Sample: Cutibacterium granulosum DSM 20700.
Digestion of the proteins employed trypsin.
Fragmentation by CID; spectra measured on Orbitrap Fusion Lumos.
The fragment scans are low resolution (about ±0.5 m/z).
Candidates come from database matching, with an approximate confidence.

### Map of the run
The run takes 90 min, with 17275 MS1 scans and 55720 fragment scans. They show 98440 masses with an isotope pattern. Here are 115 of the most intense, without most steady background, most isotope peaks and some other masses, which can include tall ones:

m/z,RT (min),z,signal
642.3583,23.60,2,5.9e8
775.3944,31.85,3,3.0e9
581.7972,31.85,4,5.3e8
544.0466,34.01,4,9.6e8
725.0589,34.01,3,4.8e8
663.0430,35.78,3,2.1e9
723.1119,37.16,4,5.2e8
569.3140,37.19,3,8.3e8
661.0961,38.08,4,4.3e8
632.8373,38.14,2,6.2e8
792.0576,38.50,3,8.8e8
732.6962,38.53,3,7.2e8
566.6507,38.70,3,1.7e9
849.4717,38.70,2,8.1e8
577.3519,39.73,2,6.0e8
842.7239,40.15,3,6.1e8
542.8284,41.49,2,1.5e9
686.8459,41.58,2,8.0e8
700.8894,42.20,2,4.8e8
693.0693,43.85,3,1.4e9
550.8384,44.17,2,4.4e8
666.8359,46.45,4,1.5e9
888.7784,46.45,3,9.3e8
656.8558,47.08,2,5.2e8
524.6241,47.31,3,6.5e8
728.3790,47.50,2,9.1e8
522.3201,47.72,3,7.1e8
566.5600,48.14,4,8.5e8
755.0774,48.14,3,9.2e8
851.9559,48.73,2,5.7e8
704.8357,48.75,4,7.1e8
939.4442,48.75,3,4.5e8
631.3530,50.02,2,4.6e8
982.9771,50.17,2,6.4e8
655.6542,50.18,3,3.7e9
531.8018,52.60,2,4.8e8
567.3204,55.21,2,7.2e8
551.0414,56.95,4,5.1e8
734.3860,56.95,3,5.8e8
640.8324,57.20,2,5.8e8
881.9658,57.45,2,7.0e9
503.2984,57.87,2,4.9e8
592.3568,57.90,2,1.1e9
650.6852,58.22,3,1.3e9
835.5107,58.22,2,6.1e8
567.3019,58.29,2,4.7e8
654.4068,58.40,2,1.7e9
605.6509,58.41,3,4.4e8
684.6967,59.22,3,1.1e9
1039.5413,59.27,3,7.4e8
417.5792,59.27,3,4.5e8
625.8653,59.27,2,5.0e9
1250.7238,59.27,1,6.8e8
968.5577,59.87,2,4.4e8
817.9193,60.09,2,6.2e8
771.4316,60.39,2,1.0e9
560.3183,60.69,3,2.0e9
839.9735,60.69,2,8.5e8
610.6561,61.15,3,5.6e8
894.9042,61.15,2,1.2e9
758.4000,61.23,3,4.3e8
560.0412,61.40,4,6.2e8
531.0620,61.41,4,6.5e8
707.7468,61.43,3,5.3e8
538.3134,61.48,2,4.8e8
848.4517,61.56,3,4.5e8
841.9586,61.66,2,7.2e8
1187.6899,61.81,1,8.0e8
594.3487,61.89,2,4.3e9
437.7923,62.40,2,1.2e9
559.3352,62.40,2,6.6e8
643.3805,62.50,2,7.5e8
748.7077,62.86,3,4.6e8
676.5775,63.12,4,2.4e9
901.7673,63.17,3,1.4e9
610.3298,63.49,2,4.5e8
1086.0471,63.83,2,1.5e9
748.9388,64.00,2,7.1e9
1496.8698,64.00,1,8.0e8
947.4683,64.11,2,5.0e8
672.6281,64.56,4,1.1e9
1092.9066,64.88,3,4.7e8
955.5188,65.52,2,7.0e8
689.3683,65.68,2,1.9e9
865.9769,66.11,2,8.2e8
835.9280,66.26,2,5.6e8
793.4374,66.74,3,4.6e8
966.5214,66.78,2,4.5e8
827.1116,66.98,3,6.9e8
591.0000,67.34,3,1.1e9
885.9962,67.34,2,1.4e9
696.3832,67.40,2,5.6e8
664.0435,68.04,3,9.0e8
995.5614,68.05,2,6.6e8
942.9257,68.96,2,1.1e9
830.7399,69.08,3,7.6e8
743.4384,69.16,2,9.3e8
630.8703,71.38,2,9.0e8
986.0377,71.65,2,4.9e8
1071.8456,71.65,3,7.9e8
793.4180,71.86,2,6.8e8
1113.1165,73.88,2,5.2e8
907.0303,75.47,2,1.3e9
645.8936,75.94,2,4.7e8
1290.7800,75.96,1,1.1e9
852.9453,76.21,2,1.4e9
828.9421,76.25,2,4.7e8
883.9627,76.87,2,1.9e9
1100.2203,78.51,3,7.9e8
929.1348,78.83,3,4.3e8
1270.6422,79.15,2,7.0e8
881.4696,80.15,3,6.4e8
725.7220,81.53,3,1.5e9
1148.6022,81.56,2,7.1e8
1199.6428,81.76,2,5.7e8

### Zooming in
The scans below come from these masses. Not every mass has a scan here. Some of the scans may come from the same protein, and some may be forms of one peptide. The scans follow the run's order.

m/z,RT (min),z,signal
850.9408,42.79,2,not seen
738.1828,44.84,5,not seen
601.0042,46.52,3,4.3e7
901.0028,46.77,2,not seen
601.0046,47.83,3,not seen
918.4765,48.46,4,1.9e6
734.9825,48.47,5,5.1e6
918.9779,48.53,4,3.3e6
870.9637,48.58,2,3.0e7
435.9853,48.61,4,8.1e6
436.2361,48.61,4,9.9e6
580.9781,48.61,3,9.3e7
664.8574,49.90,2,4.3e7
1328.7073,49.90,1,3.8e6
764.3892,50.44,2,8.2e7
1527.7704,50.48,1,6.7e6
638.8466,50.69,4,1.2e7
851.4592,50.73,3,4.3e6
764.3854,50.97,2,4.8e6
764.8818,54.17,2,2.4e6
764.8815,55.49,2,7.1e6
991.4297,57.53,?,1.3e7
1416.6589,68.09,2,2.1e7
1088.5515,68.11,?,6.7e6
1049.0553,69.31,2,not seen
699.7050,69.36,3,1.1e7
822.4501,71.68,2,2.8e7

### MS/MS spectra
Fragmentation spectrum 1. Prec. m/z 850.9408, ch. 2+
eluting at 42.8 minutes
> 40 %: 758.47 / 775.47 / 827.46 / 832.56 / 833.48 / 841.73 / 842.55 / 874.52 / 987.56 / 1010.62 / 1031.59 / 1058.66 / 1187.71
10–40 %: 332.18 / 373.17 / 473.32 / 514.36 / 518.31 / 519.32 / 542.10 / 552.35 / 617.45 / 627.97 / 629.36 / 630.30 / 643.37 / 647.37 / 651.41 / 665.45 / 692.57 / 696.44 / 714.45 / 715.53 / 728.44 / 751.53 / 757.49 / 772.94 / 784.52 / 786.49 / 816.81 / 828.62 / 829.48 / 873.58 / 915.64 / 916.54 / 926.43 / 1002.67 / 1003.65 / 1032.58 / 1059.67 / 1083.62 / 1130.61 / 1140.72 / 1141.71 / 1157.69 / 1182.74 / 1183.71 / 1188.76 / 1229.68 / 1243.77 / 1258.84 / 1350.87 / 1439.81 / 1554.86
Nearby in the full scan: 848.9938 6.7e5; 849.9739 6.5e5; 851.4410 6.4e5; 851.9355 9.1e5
What each peak is:
519.32 → y4+
647.37 → y5+
775.47 → y6+
874.52 → y7+
987.56 → y8+
1058.66 → y9+
1187.71 → y10+
772.94 → y13++
514.36 → b5+
643.37 → b6+
714.45 → b7+
827.46 → b8+
926.43 → b9+
1182.74 → b11+
1439.81 → b13+
1554.86 → b14+
629.36 → y5-H2O+
630.30 → y5-NH3+
757.49 → y6-H2O+
758.47 → y6-NH3+
696.44 → b7-H2O+
373.17 → a4+ or y3-H2O+
841.73 → p-H2O++
828.62 → b8+ M+1
1059.67 → y9+ M+1
1183.71 → b11+ M+1
1188.76 → y10+ M+1
Shortlist:
1) VGDEIEALVQQKEDK (very strong, 99%)
Protein: Small ribosomal subunit protein bS1 (rpsA, U1GH13)

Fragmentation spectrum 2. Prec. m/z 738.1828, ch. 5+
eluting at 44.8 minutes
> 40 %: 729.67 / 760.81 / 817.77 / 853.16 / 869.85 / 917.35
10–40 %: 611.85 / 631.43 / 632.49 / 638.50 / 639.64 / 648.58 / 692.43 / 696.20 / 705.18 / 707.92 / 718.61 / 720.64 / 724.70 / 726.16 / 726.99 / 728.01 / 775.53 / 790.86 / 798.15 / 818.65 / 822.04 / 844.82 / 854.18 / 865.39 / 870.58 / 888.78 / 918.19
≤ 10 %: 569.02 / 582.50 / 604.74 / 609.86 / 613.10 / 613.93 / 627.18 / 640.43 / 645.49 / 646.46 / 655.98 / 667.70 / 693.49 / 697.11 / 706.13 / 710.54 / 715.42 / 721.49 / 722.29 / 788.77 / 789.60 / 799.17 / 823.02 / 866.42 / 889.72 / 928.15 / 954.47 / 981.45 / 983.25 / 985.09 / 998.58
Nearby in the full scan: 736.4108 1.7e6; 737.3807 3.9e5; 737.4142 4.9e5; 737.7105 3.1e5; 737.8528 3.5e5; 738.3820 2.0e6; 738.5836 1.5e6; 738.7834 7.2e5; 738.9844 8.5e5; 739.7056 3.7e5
What each peak is:
817.77 → y16++
853.16 → y17++
888.78 → y18++
917.35 → y19++
760.81 → y23+++ or y14++
Shortlist:
1) VLTDVSHPQGFNIGM[Oxidation]NQGAAGGAGIAAHLHQHVLPR (strong, 90%)
Protein: HIT family hydrolase (L860_04650, A0A9X5LUA3)

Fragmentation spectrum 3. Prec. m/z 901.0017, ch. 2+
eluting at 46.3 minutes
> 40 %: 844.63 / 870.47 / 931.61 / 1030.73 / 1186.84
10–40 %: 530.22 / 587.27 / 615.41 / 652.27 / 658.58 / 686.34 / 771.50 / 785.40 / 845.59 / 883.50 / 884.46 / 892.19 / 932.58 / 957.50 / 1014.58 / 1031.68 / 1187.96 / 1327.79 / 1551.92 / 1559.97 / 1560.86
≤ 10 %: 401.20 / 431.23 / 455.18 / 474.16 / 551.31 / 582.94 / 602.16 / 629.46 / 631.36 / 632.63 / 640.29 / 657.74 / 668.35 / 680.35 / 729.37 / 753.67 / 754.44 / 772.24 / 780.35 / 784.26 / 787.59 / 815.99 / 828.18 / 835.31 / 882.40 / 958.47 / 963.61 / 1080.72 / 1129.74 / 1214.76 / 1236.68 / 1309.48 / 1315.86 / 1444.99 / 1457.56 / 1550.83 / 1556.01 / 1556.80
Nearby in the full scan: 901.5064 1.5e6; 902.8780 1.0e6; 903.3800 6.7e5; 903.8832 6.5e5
What each peak is:
787.59 → y7+
844.63 → y8+
931.61 → y9+
1030.73 → y10+
1129.74 → y11+
1186.84 → y12+
1315.86 → y13+
658.58 → y13++
1444.99 → y14+
1559.97 → y15+
615.41 → b5+
771.50 → b7+
870.47 → b8+
957.50 → b9+
1014.58 → b10+
1214.76 → b12+
1327.79 → b13+
1556.01 → b15+
828.18 → b16++
587.27 → a5+ or y5+
892.19 → p-H2O++
845.59 → y8+ M+1
932.58 → y9+ M+1
958.47 → b9+ M+1
1031.68 → y10+ M+1
1187.96 → y12+ M+1
1560.86 → y15+ M+1
Shortlist:
1) IKDEEGVVSGTVIEVVK (very strong, 99%)
Protein: Small ribosomal subunit protein bS1 (rpsA, U1GH13)

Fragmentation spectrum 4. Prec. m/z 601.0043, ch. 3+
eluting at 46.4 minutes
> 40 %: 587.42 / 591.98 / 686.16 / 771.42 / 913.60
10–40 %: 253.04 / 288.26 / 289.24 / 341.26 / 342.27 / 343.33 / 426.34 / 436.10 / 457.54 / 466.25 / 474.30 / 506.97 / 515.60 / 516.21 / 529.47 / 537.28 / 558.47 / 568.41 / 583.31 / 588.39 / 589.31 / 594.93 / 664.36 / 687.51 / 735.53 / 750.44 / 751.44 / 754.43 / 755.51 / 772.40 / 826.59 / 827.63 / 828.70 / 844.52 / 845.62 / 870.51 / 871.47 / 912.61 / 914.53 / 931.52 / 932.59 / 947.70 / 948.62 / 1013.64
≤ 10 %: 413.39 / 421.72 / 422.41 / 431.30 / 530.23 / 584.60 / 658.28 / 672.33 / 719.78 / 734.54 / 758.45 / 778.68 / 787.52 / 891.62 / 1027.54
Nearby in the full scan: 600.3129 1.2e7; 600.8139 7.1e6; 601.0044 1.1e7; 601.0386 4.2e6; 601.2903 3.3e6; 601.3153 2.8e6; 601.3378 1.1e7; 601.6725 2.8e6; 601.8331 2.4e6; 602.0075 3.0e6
Same neutral mass as scan 3, at another charge and at about the same time. Recurring here: that scan's b7+, b8+, y7+ and y9+.
What each peak is:
474.30 → y4+
587.42 → y5+
787.52 → y7+
931.52 → y9+
466.25 → y9++
672.33 → b6+
771.42 → b7+
870.51 → b8+
558.47 → b11++
664.36 → b13++
778.68 → b15++
1013.64 → y10-NH3+
844.52 → y8+ or y16++
594.93 → p-H2O+++
588.39 → y5+ M+1
772.40 → b7+ M+1
871.47 → b8+ M+1
932.59 → y9+ M+1
Shortlist:
1) IKDEEGVVSGTVIEVVK (very strong, 99%)
Protein: Small ribosomal subunit protein bS1 (rpsA, U1GH13)

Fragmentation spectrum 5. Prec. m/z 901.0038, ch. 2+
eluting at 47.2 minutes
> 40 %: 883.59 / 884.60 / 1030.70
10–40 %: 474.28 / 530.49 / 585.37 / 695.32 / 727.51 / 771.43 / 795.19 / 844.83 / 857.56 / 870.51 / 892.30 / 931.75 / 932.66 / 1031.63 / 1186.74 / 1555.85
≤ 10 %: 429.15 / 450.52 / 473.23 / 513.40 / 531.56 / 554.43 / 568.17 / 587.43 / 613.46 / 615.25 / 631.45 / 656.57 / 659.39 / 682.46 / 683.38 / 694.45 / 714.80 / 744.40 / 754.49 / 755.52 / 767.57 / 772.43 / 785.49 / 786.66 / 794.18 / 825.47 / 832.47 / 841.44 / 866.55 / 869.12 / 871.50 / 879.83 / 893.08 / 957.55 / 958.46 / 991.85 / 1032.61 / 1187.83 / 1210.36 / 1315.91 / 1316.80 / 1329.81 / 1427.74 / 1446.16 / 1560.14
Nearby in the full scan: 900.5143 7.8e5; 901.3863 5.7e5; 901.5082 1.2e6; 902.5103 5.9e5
Same neutral mass as scan 4, at another charge. Shared peaks include that scan's b7+, b8+, y4+ and y9+.
What each peak is:
474.28 → y4+
931.75 → y9+
1030.70 → y10+
1186.74 → y12+
1315.91 → y13+
844.83 → y16++
615.25 → b5+
771.43 → b7+
870.51 → b8+
957.55 → b9+
1555.85 → b15+
1427.74 → y14-NH3+
754.49 → b7-NH3+
892.30 → p-H2O++
772.43 → b7+ M+1
871.50 → b8+ M+1
932.66 → y9+ M+1
1031.63 → y10+ M+1
1187.83 → y12+ M+1
Shortlist:
1) IKDEEGVVSGTVIEVVK (very strong, 99%)
Protein: Small ribosomal subunit protein bS1 (rpsA, U1GH13)

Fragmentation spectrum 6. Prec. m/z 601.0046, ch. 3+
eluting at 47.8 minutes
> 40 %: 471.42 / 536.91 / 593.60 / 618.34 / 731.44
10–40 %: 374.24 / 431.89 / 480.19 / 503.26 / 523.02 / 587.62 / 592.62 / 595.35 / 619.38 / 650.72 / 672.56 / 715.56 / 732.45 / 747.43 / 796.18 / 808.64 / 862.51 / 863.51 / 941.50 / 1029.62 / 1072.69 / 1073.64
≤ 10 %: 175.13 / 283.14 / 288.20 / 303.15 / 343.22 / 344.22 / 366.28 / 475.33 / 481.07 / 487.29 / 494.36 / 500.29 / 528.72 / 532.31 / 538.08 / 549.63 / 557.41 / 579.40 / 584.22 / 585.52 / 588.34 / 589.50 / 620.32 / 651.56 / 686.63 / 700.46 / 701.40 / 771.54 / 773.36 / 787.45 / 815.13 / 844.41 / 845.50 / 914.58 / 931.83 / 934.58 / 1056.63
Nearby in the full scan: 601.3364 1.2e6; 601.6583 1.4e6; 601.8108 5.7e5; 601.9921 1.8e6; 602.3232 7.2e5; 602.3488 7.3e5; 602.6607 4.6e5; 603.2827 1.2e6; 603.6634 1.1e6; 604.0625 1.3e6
Same precursor as scan 4. Recurring here: that scan's b6+, y5+ and y7+.
What each peak is:
587.62 → y5+
686.63 → y6+
787.45 → y7+
593.60 → y12++
672.56 → b6+
595.35 → p-H2O+++
Shortlist:
1) IKDEEGVVSGTVIEVVK (strong, 90%)
Protein: Small ribosomal subunit protein bS1 (rpsA, U1GH13)

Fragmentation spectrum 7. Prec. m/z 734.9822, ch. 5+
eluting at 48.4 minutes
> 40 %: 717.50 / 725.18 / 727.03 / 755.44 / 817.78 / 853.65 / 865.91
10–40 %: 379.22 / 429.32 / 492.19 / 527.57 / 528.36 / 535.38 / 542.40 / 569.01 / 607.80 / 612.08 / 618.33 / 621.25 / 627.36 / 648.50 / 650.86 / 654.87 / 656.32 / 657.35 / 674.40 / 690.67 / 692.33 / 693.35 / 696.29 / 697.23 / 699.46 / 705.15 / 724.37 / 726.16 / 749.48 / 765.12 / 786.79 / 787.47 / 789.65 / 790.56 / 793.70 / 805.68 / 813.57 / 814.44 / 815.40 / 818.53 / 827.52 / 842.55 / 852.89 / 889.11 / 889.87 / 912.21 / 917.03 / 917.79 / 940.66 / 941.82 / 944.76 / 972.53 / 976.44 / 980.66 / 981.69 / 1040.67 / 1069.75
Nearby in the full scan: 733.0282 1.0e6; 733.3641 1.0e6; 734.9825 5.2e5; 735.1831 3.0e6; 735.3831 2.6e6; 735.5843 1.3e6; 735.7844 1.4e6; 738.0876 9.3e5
What each peak is:
621.25 → y5+
749.48 → y6+
725.18 → y13++
817.78 → y16++
917.03 → y19++
755.44 → y23+++
429.32 → b4+
528.36 → b5+
648.50 → b12++
705.15 → b13++
Shortlist:
1) VLTDVSHPQGFNIGMNQGAAGGAGIAAHLHQHVLPR (strong, 90%)
Protein: HIT family hydrolase (L860_04650, A0A9X5LUA3)

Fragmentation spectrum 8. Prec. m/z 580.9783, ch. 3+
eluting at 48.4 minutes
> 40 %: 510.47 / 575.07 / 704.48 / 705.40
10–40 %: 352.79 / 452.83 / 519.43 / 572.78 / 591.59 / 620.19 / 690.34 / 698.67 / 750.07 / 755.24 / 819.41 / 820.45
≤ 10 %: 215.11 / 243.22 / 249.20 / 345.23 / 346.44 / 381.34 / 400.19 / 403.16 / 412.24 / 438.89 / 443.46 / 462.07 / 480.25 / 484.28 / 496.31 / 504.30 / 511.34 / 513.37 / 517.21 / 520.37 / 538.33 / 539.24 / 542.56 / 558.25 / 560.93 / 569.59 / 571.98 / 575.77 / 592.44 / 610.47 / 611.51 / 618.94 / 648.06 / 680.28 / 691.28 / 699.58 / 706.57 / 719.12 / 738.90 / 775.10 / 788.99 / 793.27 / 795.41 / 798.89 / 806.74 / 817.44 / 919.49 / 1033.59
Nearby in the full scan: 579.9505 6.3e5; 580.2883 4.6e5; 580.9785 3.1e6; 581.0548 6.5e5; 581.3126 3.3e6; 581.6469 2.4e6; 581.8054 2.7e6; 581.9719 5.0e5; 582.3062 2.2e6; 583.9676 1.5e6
What each peak is:
345.23 → y3+
704.48 → y6+
352.79 → y6++
819.41 → y7+
1033.59 → y9+
517.21 → y9++
750.07 → y13++
243.22 → b2+
412.24 → b7++
462.07 → b8++
519.43 → b9++
698.67 → b12++
403.16 → b7-H2O++
452.83 → b8-H2O++
510.47 → b9-H2O++
215.11 → a2+
575.07 → p-H2O+++
705.40 → y6+ M+1
820.45 → y7+ M+1
Shortlist:
1) ELSIKHDVDPFDVVK (very strong, 99%)
Protein: Small ribosomal subunit protein bS1 (rpsA, U1GH13)

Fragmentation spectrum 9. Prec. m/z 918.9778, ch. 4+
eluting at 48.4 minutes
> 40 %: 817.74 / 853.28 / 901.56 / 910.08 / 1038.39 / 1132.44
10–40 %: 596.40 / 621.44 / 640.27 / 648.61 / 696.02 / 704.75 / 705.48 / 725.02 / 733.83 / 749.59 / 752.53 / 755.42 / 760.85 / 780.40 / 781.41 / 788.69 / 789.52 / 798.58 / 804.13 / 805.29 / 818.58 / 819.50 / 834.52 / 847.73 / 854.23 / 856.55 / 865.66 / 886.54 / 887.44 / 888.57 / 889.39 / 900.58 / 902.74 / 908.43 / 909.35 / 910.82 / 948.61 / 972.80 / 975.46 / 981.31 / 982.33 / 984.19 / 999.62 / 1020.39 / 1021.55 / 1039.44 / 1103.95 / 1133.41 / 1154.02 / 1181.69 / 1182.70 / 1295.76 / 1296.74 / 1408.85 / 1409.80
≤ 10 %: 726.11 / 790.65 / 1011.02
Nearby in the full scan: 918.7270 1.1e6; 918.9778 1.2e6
What each peak is:
621.44 → y5+
749.59 → y6+
886.54 → y7+
999.62 → y8+
725.02 → y13++
817.74 → y16++
853.28 → y17++
888.57 → y18++
981.31 → y20++
1038.39 → y21++
1132.44 → y23++
752.53 → b7+
1181.69 → b11+
1295.76 → b12+
648.61 → b12++
1408.85 → b13+
948.61 → b18++
984.19 → b19++
1182.70 → b11+ M+1
1296.74 → b12+ M+1
1409.80 → b13+ M+1
Shortlist:
1) VLTDVSHPQGFNIGMNQGAAGGAGIAAHLHQHVLPR as its M+2 isotope (weak, 45%)
2) VLTDVSHPQGFNIGMN[Deamidated]QGAAGGAGIAAHLHQHVLPR as its M+1 isotope (weak, 40%)
3) VLTDVSHPQGFN[Deamidated]IGMNQGAAGGAGIAAHLHQHVLPR as its M+1 isotope (very weak, 5%)
A deamidated peptide is hard to tell from a heavier isotope of the unmodified one.
Protein: HIT family hydrolase (L860_04650, A0A9X5LUA3)

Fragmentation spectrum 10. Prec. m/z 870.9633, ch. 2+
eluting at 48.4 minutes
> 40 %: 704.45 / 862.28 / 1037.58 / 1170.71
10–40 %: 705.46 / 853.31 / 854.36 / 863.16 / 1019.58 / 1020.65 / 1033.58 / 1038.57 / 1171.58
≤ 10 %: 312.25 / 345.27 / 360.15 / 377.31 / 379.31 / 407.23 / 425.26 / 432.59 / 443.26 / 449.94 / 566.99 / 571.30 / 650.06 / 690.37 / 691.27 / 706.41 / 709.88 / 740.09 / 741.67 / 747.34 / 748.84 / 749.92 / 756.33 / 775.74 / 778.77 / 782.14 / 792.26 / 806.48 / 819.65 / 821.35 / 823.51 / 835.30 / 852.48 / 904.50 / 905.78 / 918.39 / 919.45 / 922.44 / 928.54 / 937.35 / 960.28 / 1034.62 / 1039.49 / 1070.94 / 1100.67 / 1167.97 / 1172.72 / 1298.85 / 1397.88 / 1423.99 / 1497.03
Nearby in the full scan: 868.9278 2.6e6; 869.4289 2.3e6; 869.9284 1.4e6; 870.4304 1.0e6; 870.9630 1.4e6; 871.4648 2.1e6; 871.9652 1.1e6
Same neutral mass as scan 8, at another charge and at about the same time. Recurring here: that scan's y3+, y6+, y7+, y9+ and y13++.
What each peak is:
345.27 → y3+
704.45 → y6+
819.65 → y7+
1033.58 → y9+
1170.71 → y10+
1298.85 → y11+
650.06 → y11++
749.92 → y13++
571.30 → b5+
823.51 → b7+
922.44 → b8+
1037.58 → b9+
312.25 → b3-H2O+
425.26 → b4-H2O+
690.37 → b6-H2O+
904.50 → b8-H2O+
1019.58 → b9-H2O+
862.28 → p-H2O++
705.46 → y6+ M+1
1034.62 → y9+ M+1
1038.57 → b9+ M+1
1171.58 → y10+ M+1
Shortlist:
1) ELSIKHDVDPFDVVK (very strong, 99%)
Protein: Small ribosomal subunit protein bS1 (rpsA, U1GH13)

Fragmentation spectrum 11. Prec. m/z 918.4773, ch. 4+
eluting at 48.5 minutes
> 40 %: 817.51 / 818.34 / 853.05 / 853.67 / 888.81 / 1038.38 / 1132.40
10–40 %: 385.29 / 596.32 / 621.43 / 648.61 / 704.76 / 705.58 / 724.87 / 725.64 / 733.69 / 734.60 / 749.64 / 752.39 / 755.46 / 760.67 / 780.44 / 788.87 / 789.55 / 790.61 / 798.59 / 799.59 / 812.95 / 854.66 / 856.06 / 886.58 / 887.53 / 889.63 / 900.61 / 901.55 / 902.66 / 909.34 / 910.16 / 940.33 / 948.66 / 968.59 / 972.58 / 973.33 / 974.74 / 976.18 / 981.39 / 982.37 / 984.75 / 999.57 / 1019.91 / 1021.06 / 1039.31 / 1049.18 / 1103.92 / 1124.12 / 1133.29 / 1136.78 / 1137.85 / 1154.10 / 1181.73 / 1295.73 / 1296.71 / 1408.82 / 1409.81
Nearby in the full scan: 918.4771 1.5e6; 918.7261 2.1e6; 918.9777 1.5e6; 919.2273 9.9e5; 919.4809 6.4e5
The same neutral mass as scan 7, at another charge and at about the same time. The peaks in common include scan 7's b12++, y5+, y6+ and y16++.
What each peak is:
385.29 → y3+
621.43 → y5+
749.64 → y6+
886.58 → y7+
999.57 → y8+
1136.78 → y9+
760.67 → y14++
817.51 → y16++
853.05 → y17++
888.81 → y18++
1038.38 → y21++
1103.92 → y22++
1132.40 → y23++
752.39 → b7+
1181.73 → b11+
1295.73 → b12+
648.61 → b12++
1408.82 → b13+
733.69 → b14++
856.06 → b16++
948.66 → b18++
1019.91 → b20++ or y30+++
887.53 → y7+ M+1
1137.85 → y9+ M+1
1296.71 → b12+ M+1
1409.81 → b13+ M+1
Shortlist:
1) VLTDVSHPQGFNIGMNQGAAGGAGIAAHLHQHVLPR (very strong, 99%)
Protein: HIT family hydrolase (L860_04650, A0A9X5LUA3)

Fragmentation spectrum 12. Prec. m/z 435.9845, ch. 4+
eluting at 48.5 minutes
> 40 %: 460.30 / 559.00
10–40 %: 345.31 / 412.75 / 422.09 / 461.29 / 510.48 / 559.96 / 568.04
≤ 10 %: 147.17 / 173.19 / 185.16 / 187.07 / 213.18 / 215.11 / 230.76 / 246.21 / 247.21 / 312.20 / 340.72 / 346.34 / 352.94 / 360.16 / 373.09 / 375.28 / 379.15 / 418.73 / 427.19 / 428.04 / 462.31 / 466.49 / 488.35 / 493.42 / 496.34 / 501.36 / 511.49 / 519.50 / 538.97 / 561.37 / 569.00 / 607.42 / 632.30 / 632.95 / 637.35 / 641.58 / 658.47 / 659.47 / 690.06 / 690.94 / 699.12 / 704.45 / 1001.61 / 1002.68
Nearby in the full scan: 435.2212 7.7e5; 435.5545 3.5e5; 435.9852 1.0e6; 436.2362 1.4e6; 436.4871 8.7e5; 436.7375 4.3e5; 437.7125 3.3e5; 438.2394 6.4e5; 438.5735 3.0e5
The same neutral mass as scan 8, in a different charge state and at about the same time. The peaks in common include that scan's b9++, b12++, y3+ and y6+.
What each peak is:
246.21 → y2+
345.31 → y3+
460.30 → y4+
230.76 → y4++
704.45 → y6+
519.50 → b9++
568.04 → b10++
699.12 → b12++
510.48 → b9-H2O++
559.00 → b10-H2O++
632.30 → b11-H2O++
422.09 → b11-H2O+++
690.06 → b12-H2O++
461.29 → y4+ M+1
Shortlist:
1) ELSIKHDVDPFDVVK (very strong, 99%)
Protein: Small ribosomal subunit protein bS1 (rpsA, U1GH13)

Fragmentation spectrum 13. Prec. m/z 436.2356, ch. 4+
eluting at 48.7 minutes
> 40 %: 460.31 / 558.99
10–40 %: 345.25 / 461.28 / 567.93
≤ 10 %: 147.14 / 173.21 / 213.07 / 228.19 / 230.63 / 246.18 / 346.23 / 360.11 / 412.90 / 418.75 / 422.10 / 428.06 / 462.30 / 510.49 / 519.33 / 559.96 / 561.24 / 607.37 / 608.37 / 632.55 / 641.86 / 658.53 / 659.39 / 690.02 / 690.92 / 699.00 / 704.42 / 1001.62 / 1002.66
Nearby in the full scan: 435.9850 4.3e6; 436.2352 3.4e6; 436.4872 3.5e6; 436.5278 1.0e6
What each peak is:
246.18 → y2+
345.25 → y3+
460.31 → y4+
567.93 → b10++
699.00 → b12++
510.49 → b9-H2O++
558.99 → b10-H2O++
632.55 → b11-H2O++
690.02 → b12-H2O++
461.28 → y4+ M+1
Shortlist:
1) ELSIKHDVDPFDVVK as its M+1 isotope (very strong, 99%)
Protein: Small ribosomal subunit protein bS1 (rpsA, U1GH13)

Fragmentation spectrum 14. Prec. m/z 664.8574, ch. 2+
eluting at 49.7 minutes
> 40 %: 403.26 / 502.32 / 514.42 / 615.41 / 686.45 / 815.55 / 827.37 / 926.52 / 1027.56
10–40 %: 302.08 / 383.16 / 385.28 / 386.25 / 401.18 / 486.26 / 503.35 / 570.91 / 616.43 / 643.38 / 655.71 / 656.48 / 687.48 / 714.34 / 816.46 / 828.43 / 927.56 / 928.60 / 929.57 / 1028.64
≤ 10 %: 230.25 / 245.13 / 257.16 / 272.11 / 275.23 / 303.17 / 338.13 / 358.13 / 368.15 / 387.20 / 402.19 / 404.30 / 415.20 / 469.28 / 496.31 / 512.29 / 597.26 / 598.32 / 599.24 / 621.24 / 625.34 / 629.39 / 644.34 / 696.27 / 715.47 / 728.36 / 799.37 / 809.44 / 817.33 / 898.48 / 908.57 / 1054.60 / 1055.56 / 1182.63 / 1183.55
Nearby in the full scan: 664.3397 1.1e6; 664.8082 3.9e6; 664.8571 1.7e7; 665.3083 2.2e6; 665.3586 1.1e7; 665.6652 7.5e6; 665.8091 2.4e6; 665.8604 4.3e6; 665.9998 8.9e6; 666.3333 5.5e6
Relative to scan 1, this peptide measures about 372.17 Da lighter. Recurring here: scan 1's b5+, b6+, b7+, b8+, b9+ and b11+. Moved by the same mass: scan 1's y5+ to 275.23 (y2+ here), y6+ to 403.26 (y3+ here), y7+ to 502.32 (y4+ here), y8+ to 615.41 (y5+ here), y9+ to 686.45 (y6+ here).
What each peak is:
275.23 → y2+
403.26 → y3+
502.32 → y4+
615.41 → y5+
686.45 → y6+
815.55 → y7+
928.60 → y8+
272.11 → b3+
401.18 → b4+
514.42 → b5+
643.38 → b6+
714.34 → b7+
827.37 → b8+
926.52 → b9+
1054.60 → b10+
1182.63 → b11+
257.16 → y2-H2O+
385.28 → y3-H2O+
598.32 → y5-NH3+
383.16 → b4-H2O+
496.31 → b5-H2O+
625.34 → b6-H2O+
696.27 → b7-H2O+
809.44 → b8-H2O+
908.57 → b9-H2O+
486.26 → a5+
799.37 → a8+
898.48 → a9+
655.71 → p-H2O++
402.19 → b4+ M+1
404.30 → y3+ M+1
503.35 → y4+ M+1
616.43 → y5+ M+1
644.34 → b6+ M+1
687.48 → y6+ M+1
715.47 → b7+ M+1
816.46 → y7+ M+1
828.43 → b8+ M+1
927.56 → b9+ M+1
929.57 → y8+ M+1
1055.56 → b10+ M+1
1183.55 → b11+ M+1
Shortlist:
1) VGDEIEALVQQK (very strong, 99%)
Protein: Small ribosomal subunit protein bS1 (rpsA, U1GH13)

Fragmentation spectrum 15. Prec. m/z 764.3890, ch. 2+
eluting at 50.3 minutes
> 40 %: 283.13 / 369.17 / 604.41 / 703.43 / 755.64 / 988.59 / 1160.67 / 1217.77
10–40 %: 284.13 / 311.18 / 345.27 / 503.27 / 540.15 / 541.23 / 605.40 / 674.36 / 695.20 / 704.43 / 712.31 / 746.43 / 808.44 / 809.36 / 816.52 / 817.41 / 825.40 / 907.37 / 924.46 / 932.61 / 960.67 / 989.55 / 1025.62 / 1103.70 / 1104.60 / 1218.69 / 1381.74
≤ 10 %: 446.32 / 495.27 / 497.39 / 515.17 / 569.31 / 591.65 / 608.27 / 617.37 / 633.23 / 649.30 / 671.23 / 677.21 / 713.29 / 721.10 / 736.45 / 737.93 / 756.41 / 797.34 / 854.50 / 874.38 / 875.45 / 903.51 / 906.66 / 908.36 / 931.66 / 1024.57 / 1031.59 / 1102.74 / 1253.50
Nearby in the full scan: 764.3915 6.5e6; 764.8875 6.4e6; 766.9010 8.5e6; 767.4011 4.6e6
What each peak is:
345.27 → y3+
446.32 → y4+
503.27 → y5+
604.41 → y6+
703.43 → y7+
816.52 → y8+
931.66 → y9+
988.59 → y10+
1103.70 → y11+
1217.77 → y12+
311.18 → b2+
540.15 → b4+
712.31 → b6+
825.40 → b7+
924.46 → b8+
1025.62 → b9+
1381.74 → b13+
695.20 → b6-NH3+
808.44 → b7-NH3+
907.37 → b8-NH3+
283.13 → a2+
569.31 → a5+
797.34 → a7+
755.64 → p-H2O++
605.40 → y6+ M+1
704.43 → y7+ M+1
713.29 → b6+ M+1
817.41 → y8+ M+1
908.36 → b8-NH3+ M+1
989.55 → y10+ M+1
1104.60 → y11+ M+1
1218.69 → y12+ M+1
Shortlist:
1) YFNDGDIVTGTVVK (very strong, 99%)
Protein: Small ribosomal subunit protein bS1 (rpsA, U1GH13)

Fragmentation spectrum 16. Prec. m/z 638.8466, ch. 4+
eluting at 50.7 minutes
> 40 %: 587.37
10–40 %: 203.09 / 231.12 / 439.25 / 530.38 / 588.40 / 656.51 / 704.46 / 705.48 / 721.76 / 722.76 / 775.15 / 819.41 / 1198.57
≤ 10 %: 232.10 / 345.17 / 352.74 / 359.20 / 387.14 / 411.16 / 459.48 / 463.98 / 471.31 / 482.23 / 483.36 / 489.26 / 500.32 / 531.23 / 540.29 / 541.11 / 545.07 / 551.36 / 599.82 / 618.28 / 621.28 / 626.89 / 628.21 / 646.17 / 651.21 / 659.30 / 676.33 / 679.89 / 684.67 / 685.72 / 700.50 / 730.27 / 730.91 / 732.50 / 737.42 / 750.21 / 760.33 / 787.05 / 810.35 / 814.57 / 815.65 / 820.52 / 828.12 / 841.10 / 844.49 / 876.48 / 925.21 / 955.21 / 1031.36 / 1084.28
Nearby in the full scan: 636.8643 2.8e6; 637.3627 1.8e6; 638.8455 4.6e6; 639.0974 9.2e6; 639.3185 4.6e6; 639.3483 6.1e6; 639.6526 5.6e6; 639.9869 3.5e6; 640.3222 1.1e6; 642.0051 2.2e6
Against scan 8, the neutral mass is about 811.44 Da heavier. Recurring here: that scan's y3+, y6+, y6++ and y7+. Shifted by that mass, divided by the ion's charge: that scan's b9++ to 925.21 (b17++ here).
What each peak is:
345.17 → y3+
704.46 → y6+
352.74 → y6++
819.41 → y7+
775.15 → y21+++
231.12 → b2+
387.14 → b4+
500.32 → b5+
925.21 → b17++
482.23 → b5-H2O+
203.09 → a2+
705.48 → y6+ M+1
820.52 → y7+ M+1
Shortlist:
1) TEGVIPSKELSIKHDVDPFDVVK (very strong, 99%)
Protein: Small ribosomal subunit protein bS1 (rpsA, U1GH13)

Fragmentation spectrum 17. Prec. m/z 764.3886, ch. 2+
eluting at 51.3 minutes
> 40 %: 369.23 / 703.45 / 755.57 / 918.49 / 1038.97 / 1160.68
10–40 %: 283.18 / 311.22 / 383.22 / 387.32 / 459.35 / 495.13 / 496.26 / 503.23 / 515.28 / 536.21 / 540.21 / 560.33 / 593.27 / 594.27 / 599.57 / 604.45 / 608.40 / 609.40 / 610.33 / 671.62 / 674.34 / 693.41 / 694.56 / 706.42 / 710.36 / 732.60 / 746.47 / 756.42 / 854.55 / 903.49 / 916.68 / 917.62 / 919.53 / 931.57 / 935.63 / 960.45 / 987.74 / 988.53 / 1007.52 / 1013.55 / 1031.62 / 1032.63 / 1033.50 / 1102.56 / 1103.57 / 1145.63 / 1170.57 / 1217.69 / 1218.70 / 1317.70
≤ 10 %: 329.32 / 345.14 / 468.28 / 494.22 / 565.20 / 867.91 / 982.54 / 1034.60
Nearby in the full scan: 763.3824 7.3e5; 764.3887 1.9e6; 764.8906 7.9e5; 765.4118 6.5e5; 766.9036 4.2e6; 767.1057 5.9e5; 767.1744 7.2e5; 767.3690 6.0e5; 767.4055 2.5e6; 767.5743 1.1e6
The same precursor as scan 15. Shared peaks include that scan's y3+, y5+, y6+, y7+, y9+, y10+, y11+ and y12+.
What each peak is:
345.14 → y3+
503.23 → y5+
604.45 → y6+
703.45 → y7+
931.57 → y9+
988.53 → y10+
1103.57 → y11+
1217.69 → y12+
311.22 → b2+
540.21 → b4+
1007.52 → b9-H2O+
283.18 → a2+
755.57 → p-H2O++
1218.70 → y12+ M+1
Shortlist:
1) YFNDGDIVTGTVVK (strong, 95%)
Protein: Small ribosomal subunit protein bS1 (rpsA, U1GH13)

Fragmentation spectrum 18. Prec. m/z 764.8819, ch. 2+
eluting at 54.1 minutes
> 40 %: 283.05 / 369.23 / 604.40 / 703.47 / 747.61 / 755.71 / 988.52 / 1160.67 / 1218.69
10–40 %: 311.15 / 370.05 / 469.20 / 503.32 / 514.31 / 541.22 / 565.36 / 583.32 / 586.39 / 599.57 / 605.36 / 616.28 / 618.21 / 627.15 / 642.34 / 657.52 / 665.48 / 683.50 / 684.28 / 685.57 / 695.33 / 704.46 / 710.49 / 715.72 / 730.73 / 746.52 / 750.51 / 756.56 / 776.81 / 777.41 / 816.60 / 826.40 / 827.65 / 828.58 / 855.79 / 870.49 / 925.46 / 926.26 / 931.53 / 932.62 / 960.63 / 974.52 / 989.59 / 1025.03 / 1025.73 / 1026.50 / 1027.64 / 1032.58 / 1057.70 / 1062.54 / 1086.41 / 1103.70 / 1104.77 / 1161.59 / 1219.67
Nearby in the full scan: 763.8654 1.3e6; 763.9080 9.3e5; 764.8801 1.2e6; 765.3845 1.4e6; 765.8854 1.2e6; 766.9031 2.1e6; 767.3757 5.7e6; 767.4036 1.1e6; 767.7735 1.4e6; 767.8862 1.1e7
Relative to scan 15, this peptide measures about 0.99 Da heavier. Shared peaks include scan 15's b2+, y5+, y6+, y7+, y8+, y9+, y10+ and y11+.
What each peak is:
503.32 → y5+
604.40 → y6+
703.47 → y7+
816.60 → y8+
931.53 → y9+
988.52 → y10+
1103.70 → y11+
1218.69 → y12+
683.50 → y13++
311.15 → b2+
541.22 → b4+
826.40 → b7+
925.46 → b8+
1026.50 → b9+
586.39 → y6-H2O+
695.33 → b6-H2O+
283.05 → a2+
755.71 → p-H2O++
605.36 → y6+ M+1
704.46 → y7+ M+1
926.26 → b8+ M+1
932.62 → y9+ M+1
989.59 → y10+ M+1
1027.64 → b9+ M+1
1104.77 → y11+ M+1
1219.67 → y12+ M+1
Shortlist:
1) YFN[Deamidated]DGDIVTGTVVK (very strong, 98%)
Protein: Small ribosomal subunit protein bS1 (rpsA, U1GH13)

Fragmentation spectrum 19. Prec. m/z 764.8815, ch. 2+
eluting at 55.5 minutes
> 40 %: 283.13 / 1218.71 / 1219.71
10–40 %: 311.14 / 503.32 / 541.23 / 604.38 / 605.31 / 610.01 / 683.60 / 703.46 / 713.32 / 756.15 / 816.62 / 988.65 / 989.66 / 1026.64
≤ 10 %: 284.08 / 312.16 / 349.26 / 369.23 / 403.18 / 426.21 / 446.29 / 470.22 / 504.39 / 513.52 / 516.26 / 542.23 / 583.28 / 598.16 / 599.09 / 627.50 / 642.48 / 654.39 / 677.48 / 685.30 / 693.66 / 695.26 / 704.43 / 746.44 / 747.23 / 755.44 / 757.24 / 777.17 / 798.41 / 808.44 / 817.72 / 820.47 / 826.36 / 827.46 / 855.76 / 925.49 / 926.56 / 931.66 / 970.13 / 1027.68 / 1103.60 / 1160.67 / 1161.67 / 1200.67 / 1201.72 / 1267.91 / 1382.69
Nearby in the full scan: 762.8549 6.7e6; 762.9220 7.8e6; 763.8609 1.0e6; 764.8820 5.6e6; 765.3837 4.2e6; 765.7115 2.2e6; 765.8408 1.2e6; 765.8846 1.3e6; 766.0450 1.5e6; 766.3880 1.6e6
The same precursor as scan 18. The peaks in common include scan 18's y6+, y7+, y8+, y9+, y10+, y11+, y12+ and y13++.
What each peak is:
446.29 → y4+
503.32 → y5+
604.38 → y6+
703.46 → y7+
816.62 → y8+
931.66 → y9+
988.65 → y10+
1103.60 → y11+
1218.71 → y12+
610.01 → y12++
683.60 → y13++
311.14 → b2+
426.21 → b3+
541.23 → b4+
598.16 → b5+
713.32 → b6+
826.36 → b7+
925.49 → b8+
1026.64 → b9+
1382.69 → b13+
1200.67 → y12-H2O+
695.26 → b6-H2O+
808.44 → b7-H2O+
283.13 → a2+
685.30 → a6+
756.15 → p-H2O++
504.39 → y5+ M+1
542.23 → b4+ M+1
605.31 → y6+ M+1
704.43 → y7+ M+1
817.72 → y8+ M+1
827.46 → b7+ M+1
926.56 → b8+ M+1
989.66 → y10+ M+1
1027.68 → b9+ M+1
1219.71 → y12+ M+1
Shortlist:
1) YFN[Deamidated]DGDIVTGTVVK (very strong, 99%)
Protein: Small ribosomal subunit protein bS1 (rpsA, U1GH13)

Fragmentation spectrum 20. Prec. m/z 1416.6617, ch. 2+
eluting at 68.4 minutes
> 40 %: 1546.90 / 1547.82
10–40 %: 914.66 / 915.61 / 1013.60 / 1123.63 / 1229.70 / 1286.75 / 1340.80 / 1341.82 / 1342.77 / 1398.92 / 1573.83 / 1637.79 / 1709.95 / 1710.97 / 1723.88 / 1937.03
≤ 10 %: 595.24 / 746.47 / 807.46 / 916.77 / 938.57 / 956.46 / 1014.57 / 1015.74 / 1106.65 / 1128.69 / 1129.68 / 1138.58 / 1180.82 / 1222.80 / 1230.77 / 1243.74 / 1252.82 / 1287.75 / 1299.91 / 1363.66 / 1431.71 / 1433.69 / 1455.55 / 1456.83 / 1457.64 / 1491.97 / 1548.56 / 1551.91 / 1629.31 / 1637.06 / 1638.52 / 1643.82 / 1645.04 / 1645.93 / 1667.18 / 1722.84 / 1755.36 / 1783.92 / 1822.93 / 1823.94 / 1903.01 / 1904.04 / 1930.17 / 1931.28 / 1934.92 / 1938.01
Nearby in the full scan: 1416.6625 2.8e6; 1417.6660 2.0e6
What each peak is:
807.46 → y6+
938.57 → y7+
1229.70 → y10+
1546.90 → y13+
1709.95 → y14+
1822.93 → y15+
1937.03 → y16+
1123.63 → b10+
1013.60 → b18++
1431.71 → y12-H2O+
1106.65 → b10-NH3+
1286.75 → y11+ or b11+
1230.77 → y10+ M+1
1547.82 → y13+ M+1
1710.97 → y14+ M+1
1823.94 → y15+ M+1
1938.01 → y16+ M+1
Shortlist:
1) GATC[Carbamidomethyl]YVIMNLYPYGPGHMLVC[Carbamidomethyl]PYR (strong, 90%)
Protein: HIT family hydrolase (L860_04650, A0A9X5LUA3)

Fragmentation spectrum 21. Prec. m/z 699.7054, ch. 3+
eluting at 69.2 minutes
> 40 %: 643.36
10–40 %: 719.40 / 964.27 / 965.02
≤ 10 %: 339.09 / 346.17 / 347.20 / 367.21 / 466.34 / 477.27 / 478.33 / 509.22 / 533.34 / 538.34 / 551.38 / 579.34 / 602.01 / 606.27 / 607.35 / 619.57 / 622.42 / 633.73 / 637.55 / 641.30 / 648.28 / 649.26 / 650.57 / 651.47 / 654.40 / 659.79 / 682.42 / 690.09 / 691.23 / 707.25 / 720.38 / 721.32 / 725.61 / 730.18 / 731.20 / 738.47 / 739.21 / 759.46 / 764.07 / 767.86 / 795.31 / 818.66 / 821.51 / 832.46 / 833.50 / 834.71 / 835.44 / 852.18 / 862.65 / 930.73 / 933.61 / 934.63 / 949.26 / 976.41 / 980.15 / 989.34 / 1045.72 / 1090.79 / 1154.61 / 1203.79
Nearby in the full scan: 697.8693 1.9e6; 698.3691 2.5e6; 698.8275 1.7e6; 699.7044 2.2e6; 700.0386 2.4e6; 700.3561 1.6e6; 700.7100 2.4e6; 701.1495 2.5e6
What each peak is:
533.34 → y4+
648.28 → y5+
719.40 → y6+
832.46 → y7+
738.47 → y13++
964.27 → y17++
643.36 → y17+++
622.42 → b6+
633.73 → b12++
690.09 → b13++
725.61 → b14++
818.66 → b16++
720.38 → y6+ M+1
833.50 → y7+ M+1
Shortlist:
1) AVPQLLSDGRDLLADAWEK (very strong, 99%)
Protein: HIT family hydrolase (L860_04650, A0A9X5LUA3)

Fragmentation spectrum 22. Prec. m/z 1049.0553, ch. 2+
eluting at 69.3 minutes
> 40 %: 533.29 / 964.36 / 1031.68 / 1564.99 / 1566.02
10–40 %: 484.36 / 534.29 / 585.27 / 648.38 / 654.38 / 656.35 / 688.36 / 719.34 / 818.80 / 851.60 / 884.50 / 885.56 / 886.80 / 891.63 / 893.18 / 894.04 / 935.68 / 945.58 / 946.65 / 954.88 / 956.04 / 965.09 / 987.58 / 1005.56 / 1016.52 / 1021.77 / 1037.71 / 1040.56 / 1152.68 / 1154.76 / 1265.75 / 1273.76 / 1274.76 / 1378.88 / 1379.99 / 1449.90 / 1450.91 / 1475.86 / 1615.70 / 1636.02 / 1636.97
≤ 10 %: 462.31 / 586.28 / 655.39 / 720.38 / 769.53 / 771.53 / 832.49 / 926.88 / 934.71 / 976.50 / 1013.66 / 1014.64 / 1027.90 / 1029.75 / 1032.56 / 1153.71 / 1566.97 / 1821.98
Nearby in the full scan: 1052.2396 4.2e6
The same neutral mass as scan 21, in a different charge state and at about the same time. The peaks in common include that scan's y4+, y5+, y6+, y7+ and y17++.
What each peak is:
462.31 → y3+
533.29 → y4+
648.38 → y5+
719.34 → y6+
832.49 → y7+
945.58 → y8+
1273.76 → y11+
1475.86 → y13+
851.60 → y15++
964.36 → y17++
1013.66 → y18++
1037.71 → b10+
1152.68 → b11+
1265.75 → b12+
1378.88 → b13+
1449.90 → b14+
1564.99 → b15+
1636.02 → b16+
1821.98 → b17+
534.29 → y4+ M+1
720.38 → y6+ M+1
946.65 → y8+ M+1
1153.71 → b11+ M+1
1274.76 → y11+ M+1
1379.99 → b13+ M+1
1450.91 → b14+ M+1
1566.02 → b15+ M+1
1636.97 → b16+ M+1
Shortlist:
1) AVPQLLSDGRDLLADAWEK (very strong, 99%)
Protein: HIT family hydrolase (L860_04650, A0A9X5LUA3)

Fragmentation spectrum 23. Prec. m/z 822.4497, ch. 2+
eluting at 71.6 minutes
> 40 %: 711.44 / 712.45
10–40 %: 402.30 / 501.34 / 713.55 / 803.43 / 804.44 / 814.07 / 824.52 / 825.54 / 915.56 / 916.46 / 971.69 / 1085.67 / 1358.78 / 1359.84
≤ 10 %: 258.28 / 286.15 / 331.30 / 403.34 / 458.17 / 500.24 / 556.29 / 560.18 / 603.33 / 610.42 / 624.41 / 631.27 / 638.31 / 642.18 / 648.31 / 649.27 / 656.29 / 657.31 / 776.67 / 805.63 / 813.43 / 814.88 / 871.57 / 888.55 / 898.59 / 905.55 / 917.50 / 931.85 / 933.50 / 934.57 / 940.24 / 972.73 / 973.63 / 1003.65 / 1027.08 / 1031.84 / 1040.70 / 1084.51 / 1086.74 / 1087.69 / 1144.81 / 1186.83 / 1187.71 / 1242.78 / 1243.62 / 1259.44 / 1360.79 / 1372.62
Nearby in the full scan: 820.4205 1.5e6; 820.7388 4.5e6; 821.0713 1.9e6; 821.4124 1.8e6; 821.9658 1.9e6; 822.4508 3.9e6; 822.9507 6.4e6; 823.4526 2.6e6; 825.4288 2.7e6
What each peak is:
331.30 → y3+
402.30 → y4+
501.34 → y5+
711.44 → y7+
824.52 → y8+
971.69 → y9+
1085.67 → y10+
1186.83 → y11+
1358.78 → y13+
286.15 → b2+
458.17 → b4+
933.50 → b8+
1242.78 → b11+
656.29 → b6-NH3+
803.43 → b7-NH3+
915.56 → b8-H2O+
916.46 → b8-NH3+
258.28 → a2+
905.55 → a8+
813.43 → p-H2O++
403.34 → y4+ M+1
657.31 → b6-NH3+ M+1
712.45 → y7+ M+1
917.50 → b8-NH3+ M+1
972.73 → y9+ M+1
1086.74 → y10+ M+1
1187.71 → y11+ M+1
1243.62 → b11+ M+1
Shortlist:
1) WVGDTNFLPIVAGVR (very strong, 99%)
Protein: HIT family hydrolase (L860_04650, A0A9X5LUA3)

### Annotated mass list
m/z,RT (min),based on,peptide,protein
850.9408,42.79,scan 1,VGDEIEALVQQKEDK,rpsA
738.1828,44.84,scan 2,VLTDVSHPQGFNIGM[Oxidation]NQGAAGGAGIAAHLHQHVLPR,HIT family hydrolase (A0A9X5LUA3)
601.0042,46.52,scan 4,IKDEEGVVSGTVIEVVK,rpsA
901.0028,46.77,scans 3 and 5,IKDEEGVVSGTVIEVVK,rpsA
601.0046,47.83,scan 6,IKDEEGVVSGTVIEVVK,rpsA
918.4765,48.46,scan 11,VLTDVSHPQGFNIGMNQGAAGGAGIAAHLHQHVLPR,HIT family hydrolase (A0A9X5LUA3)
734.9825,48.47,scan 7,VLTDVSHPQGFNIGMNQGAAGGAGIAAHLHQHVLPR,HIT family hydrolase (A0A9X5LUA3)
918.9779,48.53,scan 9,VLTDVSHPQGFNIGMNQGAAGGAGIAAHLHQHVLPR as its M+2 isotope (uncertain),HIT family hydrolase (A0A9X5LUA3)
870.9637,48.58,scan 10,ELSIKHDVDPFDVVK,rpsA
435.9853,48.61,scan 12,ELSIKHDVDPFDVVK,rpsA
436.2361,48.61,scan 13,ELSIKHDVDPFDVVK as its M+1 isotope,rpsA
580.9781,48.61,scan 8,ELSIKHDVDPFDVVK,rpsA
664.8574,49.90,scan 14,VGDEIEALVQQK,rpsA
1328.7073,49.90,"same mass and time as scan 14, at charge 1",VGDEIEALVQQK,rpsA
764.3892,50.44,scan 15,YFNDGDIVTGTVVK,rpsA
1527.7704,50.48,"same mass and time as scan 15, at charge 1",YFNDGDIVTGTVVK,rpsA
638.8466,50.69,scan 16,TEGVIPSKELSIKHDVDPFDVVK,rpsA
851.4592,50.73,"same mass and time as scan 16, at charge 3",TEGVIPSKELSIKHDVDPFDVVK,rpsA
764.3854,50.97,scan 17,YFNDGDIVTGTVVK,rpsA
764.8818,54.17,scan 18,YFN[Deamidated]DGDIVTGTVVK,rpsA
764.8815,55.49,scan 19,YFN[Deamidated]DGDIVTGTVVK,rpsA
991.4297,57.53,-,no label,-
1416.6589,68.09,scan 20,GATC[Carbamidomethyl]YVIMNLYPYGPGHMLVC[Carbamidomethyl]PYR,HIT family hydrolase (A0A9X5LUA3)
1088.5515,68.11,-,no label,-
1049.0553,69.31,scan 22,AVPQLLSDGRDLLADAWEK,HIT family hydrolase (A0A9X5LUA3)
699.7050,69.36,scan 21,AVPQLLSDGRDLLADAWEK,HIT family hydrolase (A0A9X5LUA3)
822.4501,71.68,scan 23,WVGDTNFLPIVAGVR,HIT family hydrolase (A0A9X5LUA3)

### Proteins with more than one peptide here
- Scans 1, 3, 4, 5, 6, 8, 10, 12, 13, 14, 15, 16, 17, 18 and 19: 6 peptides of Small ribosomal subunit protein bS1 (rpsA, U1GH13). These scans cover residues 50-63, 77-114 and 137-153 of its 500 residues.
- Scans 2, 7, 9, 11, 20, 21, 22 and 23: 4 peptides of HIT family hydrolase (L860_04650, A0A9X5LUA3). These scans cover residues 61-84 and 110-179 of its 181 residues.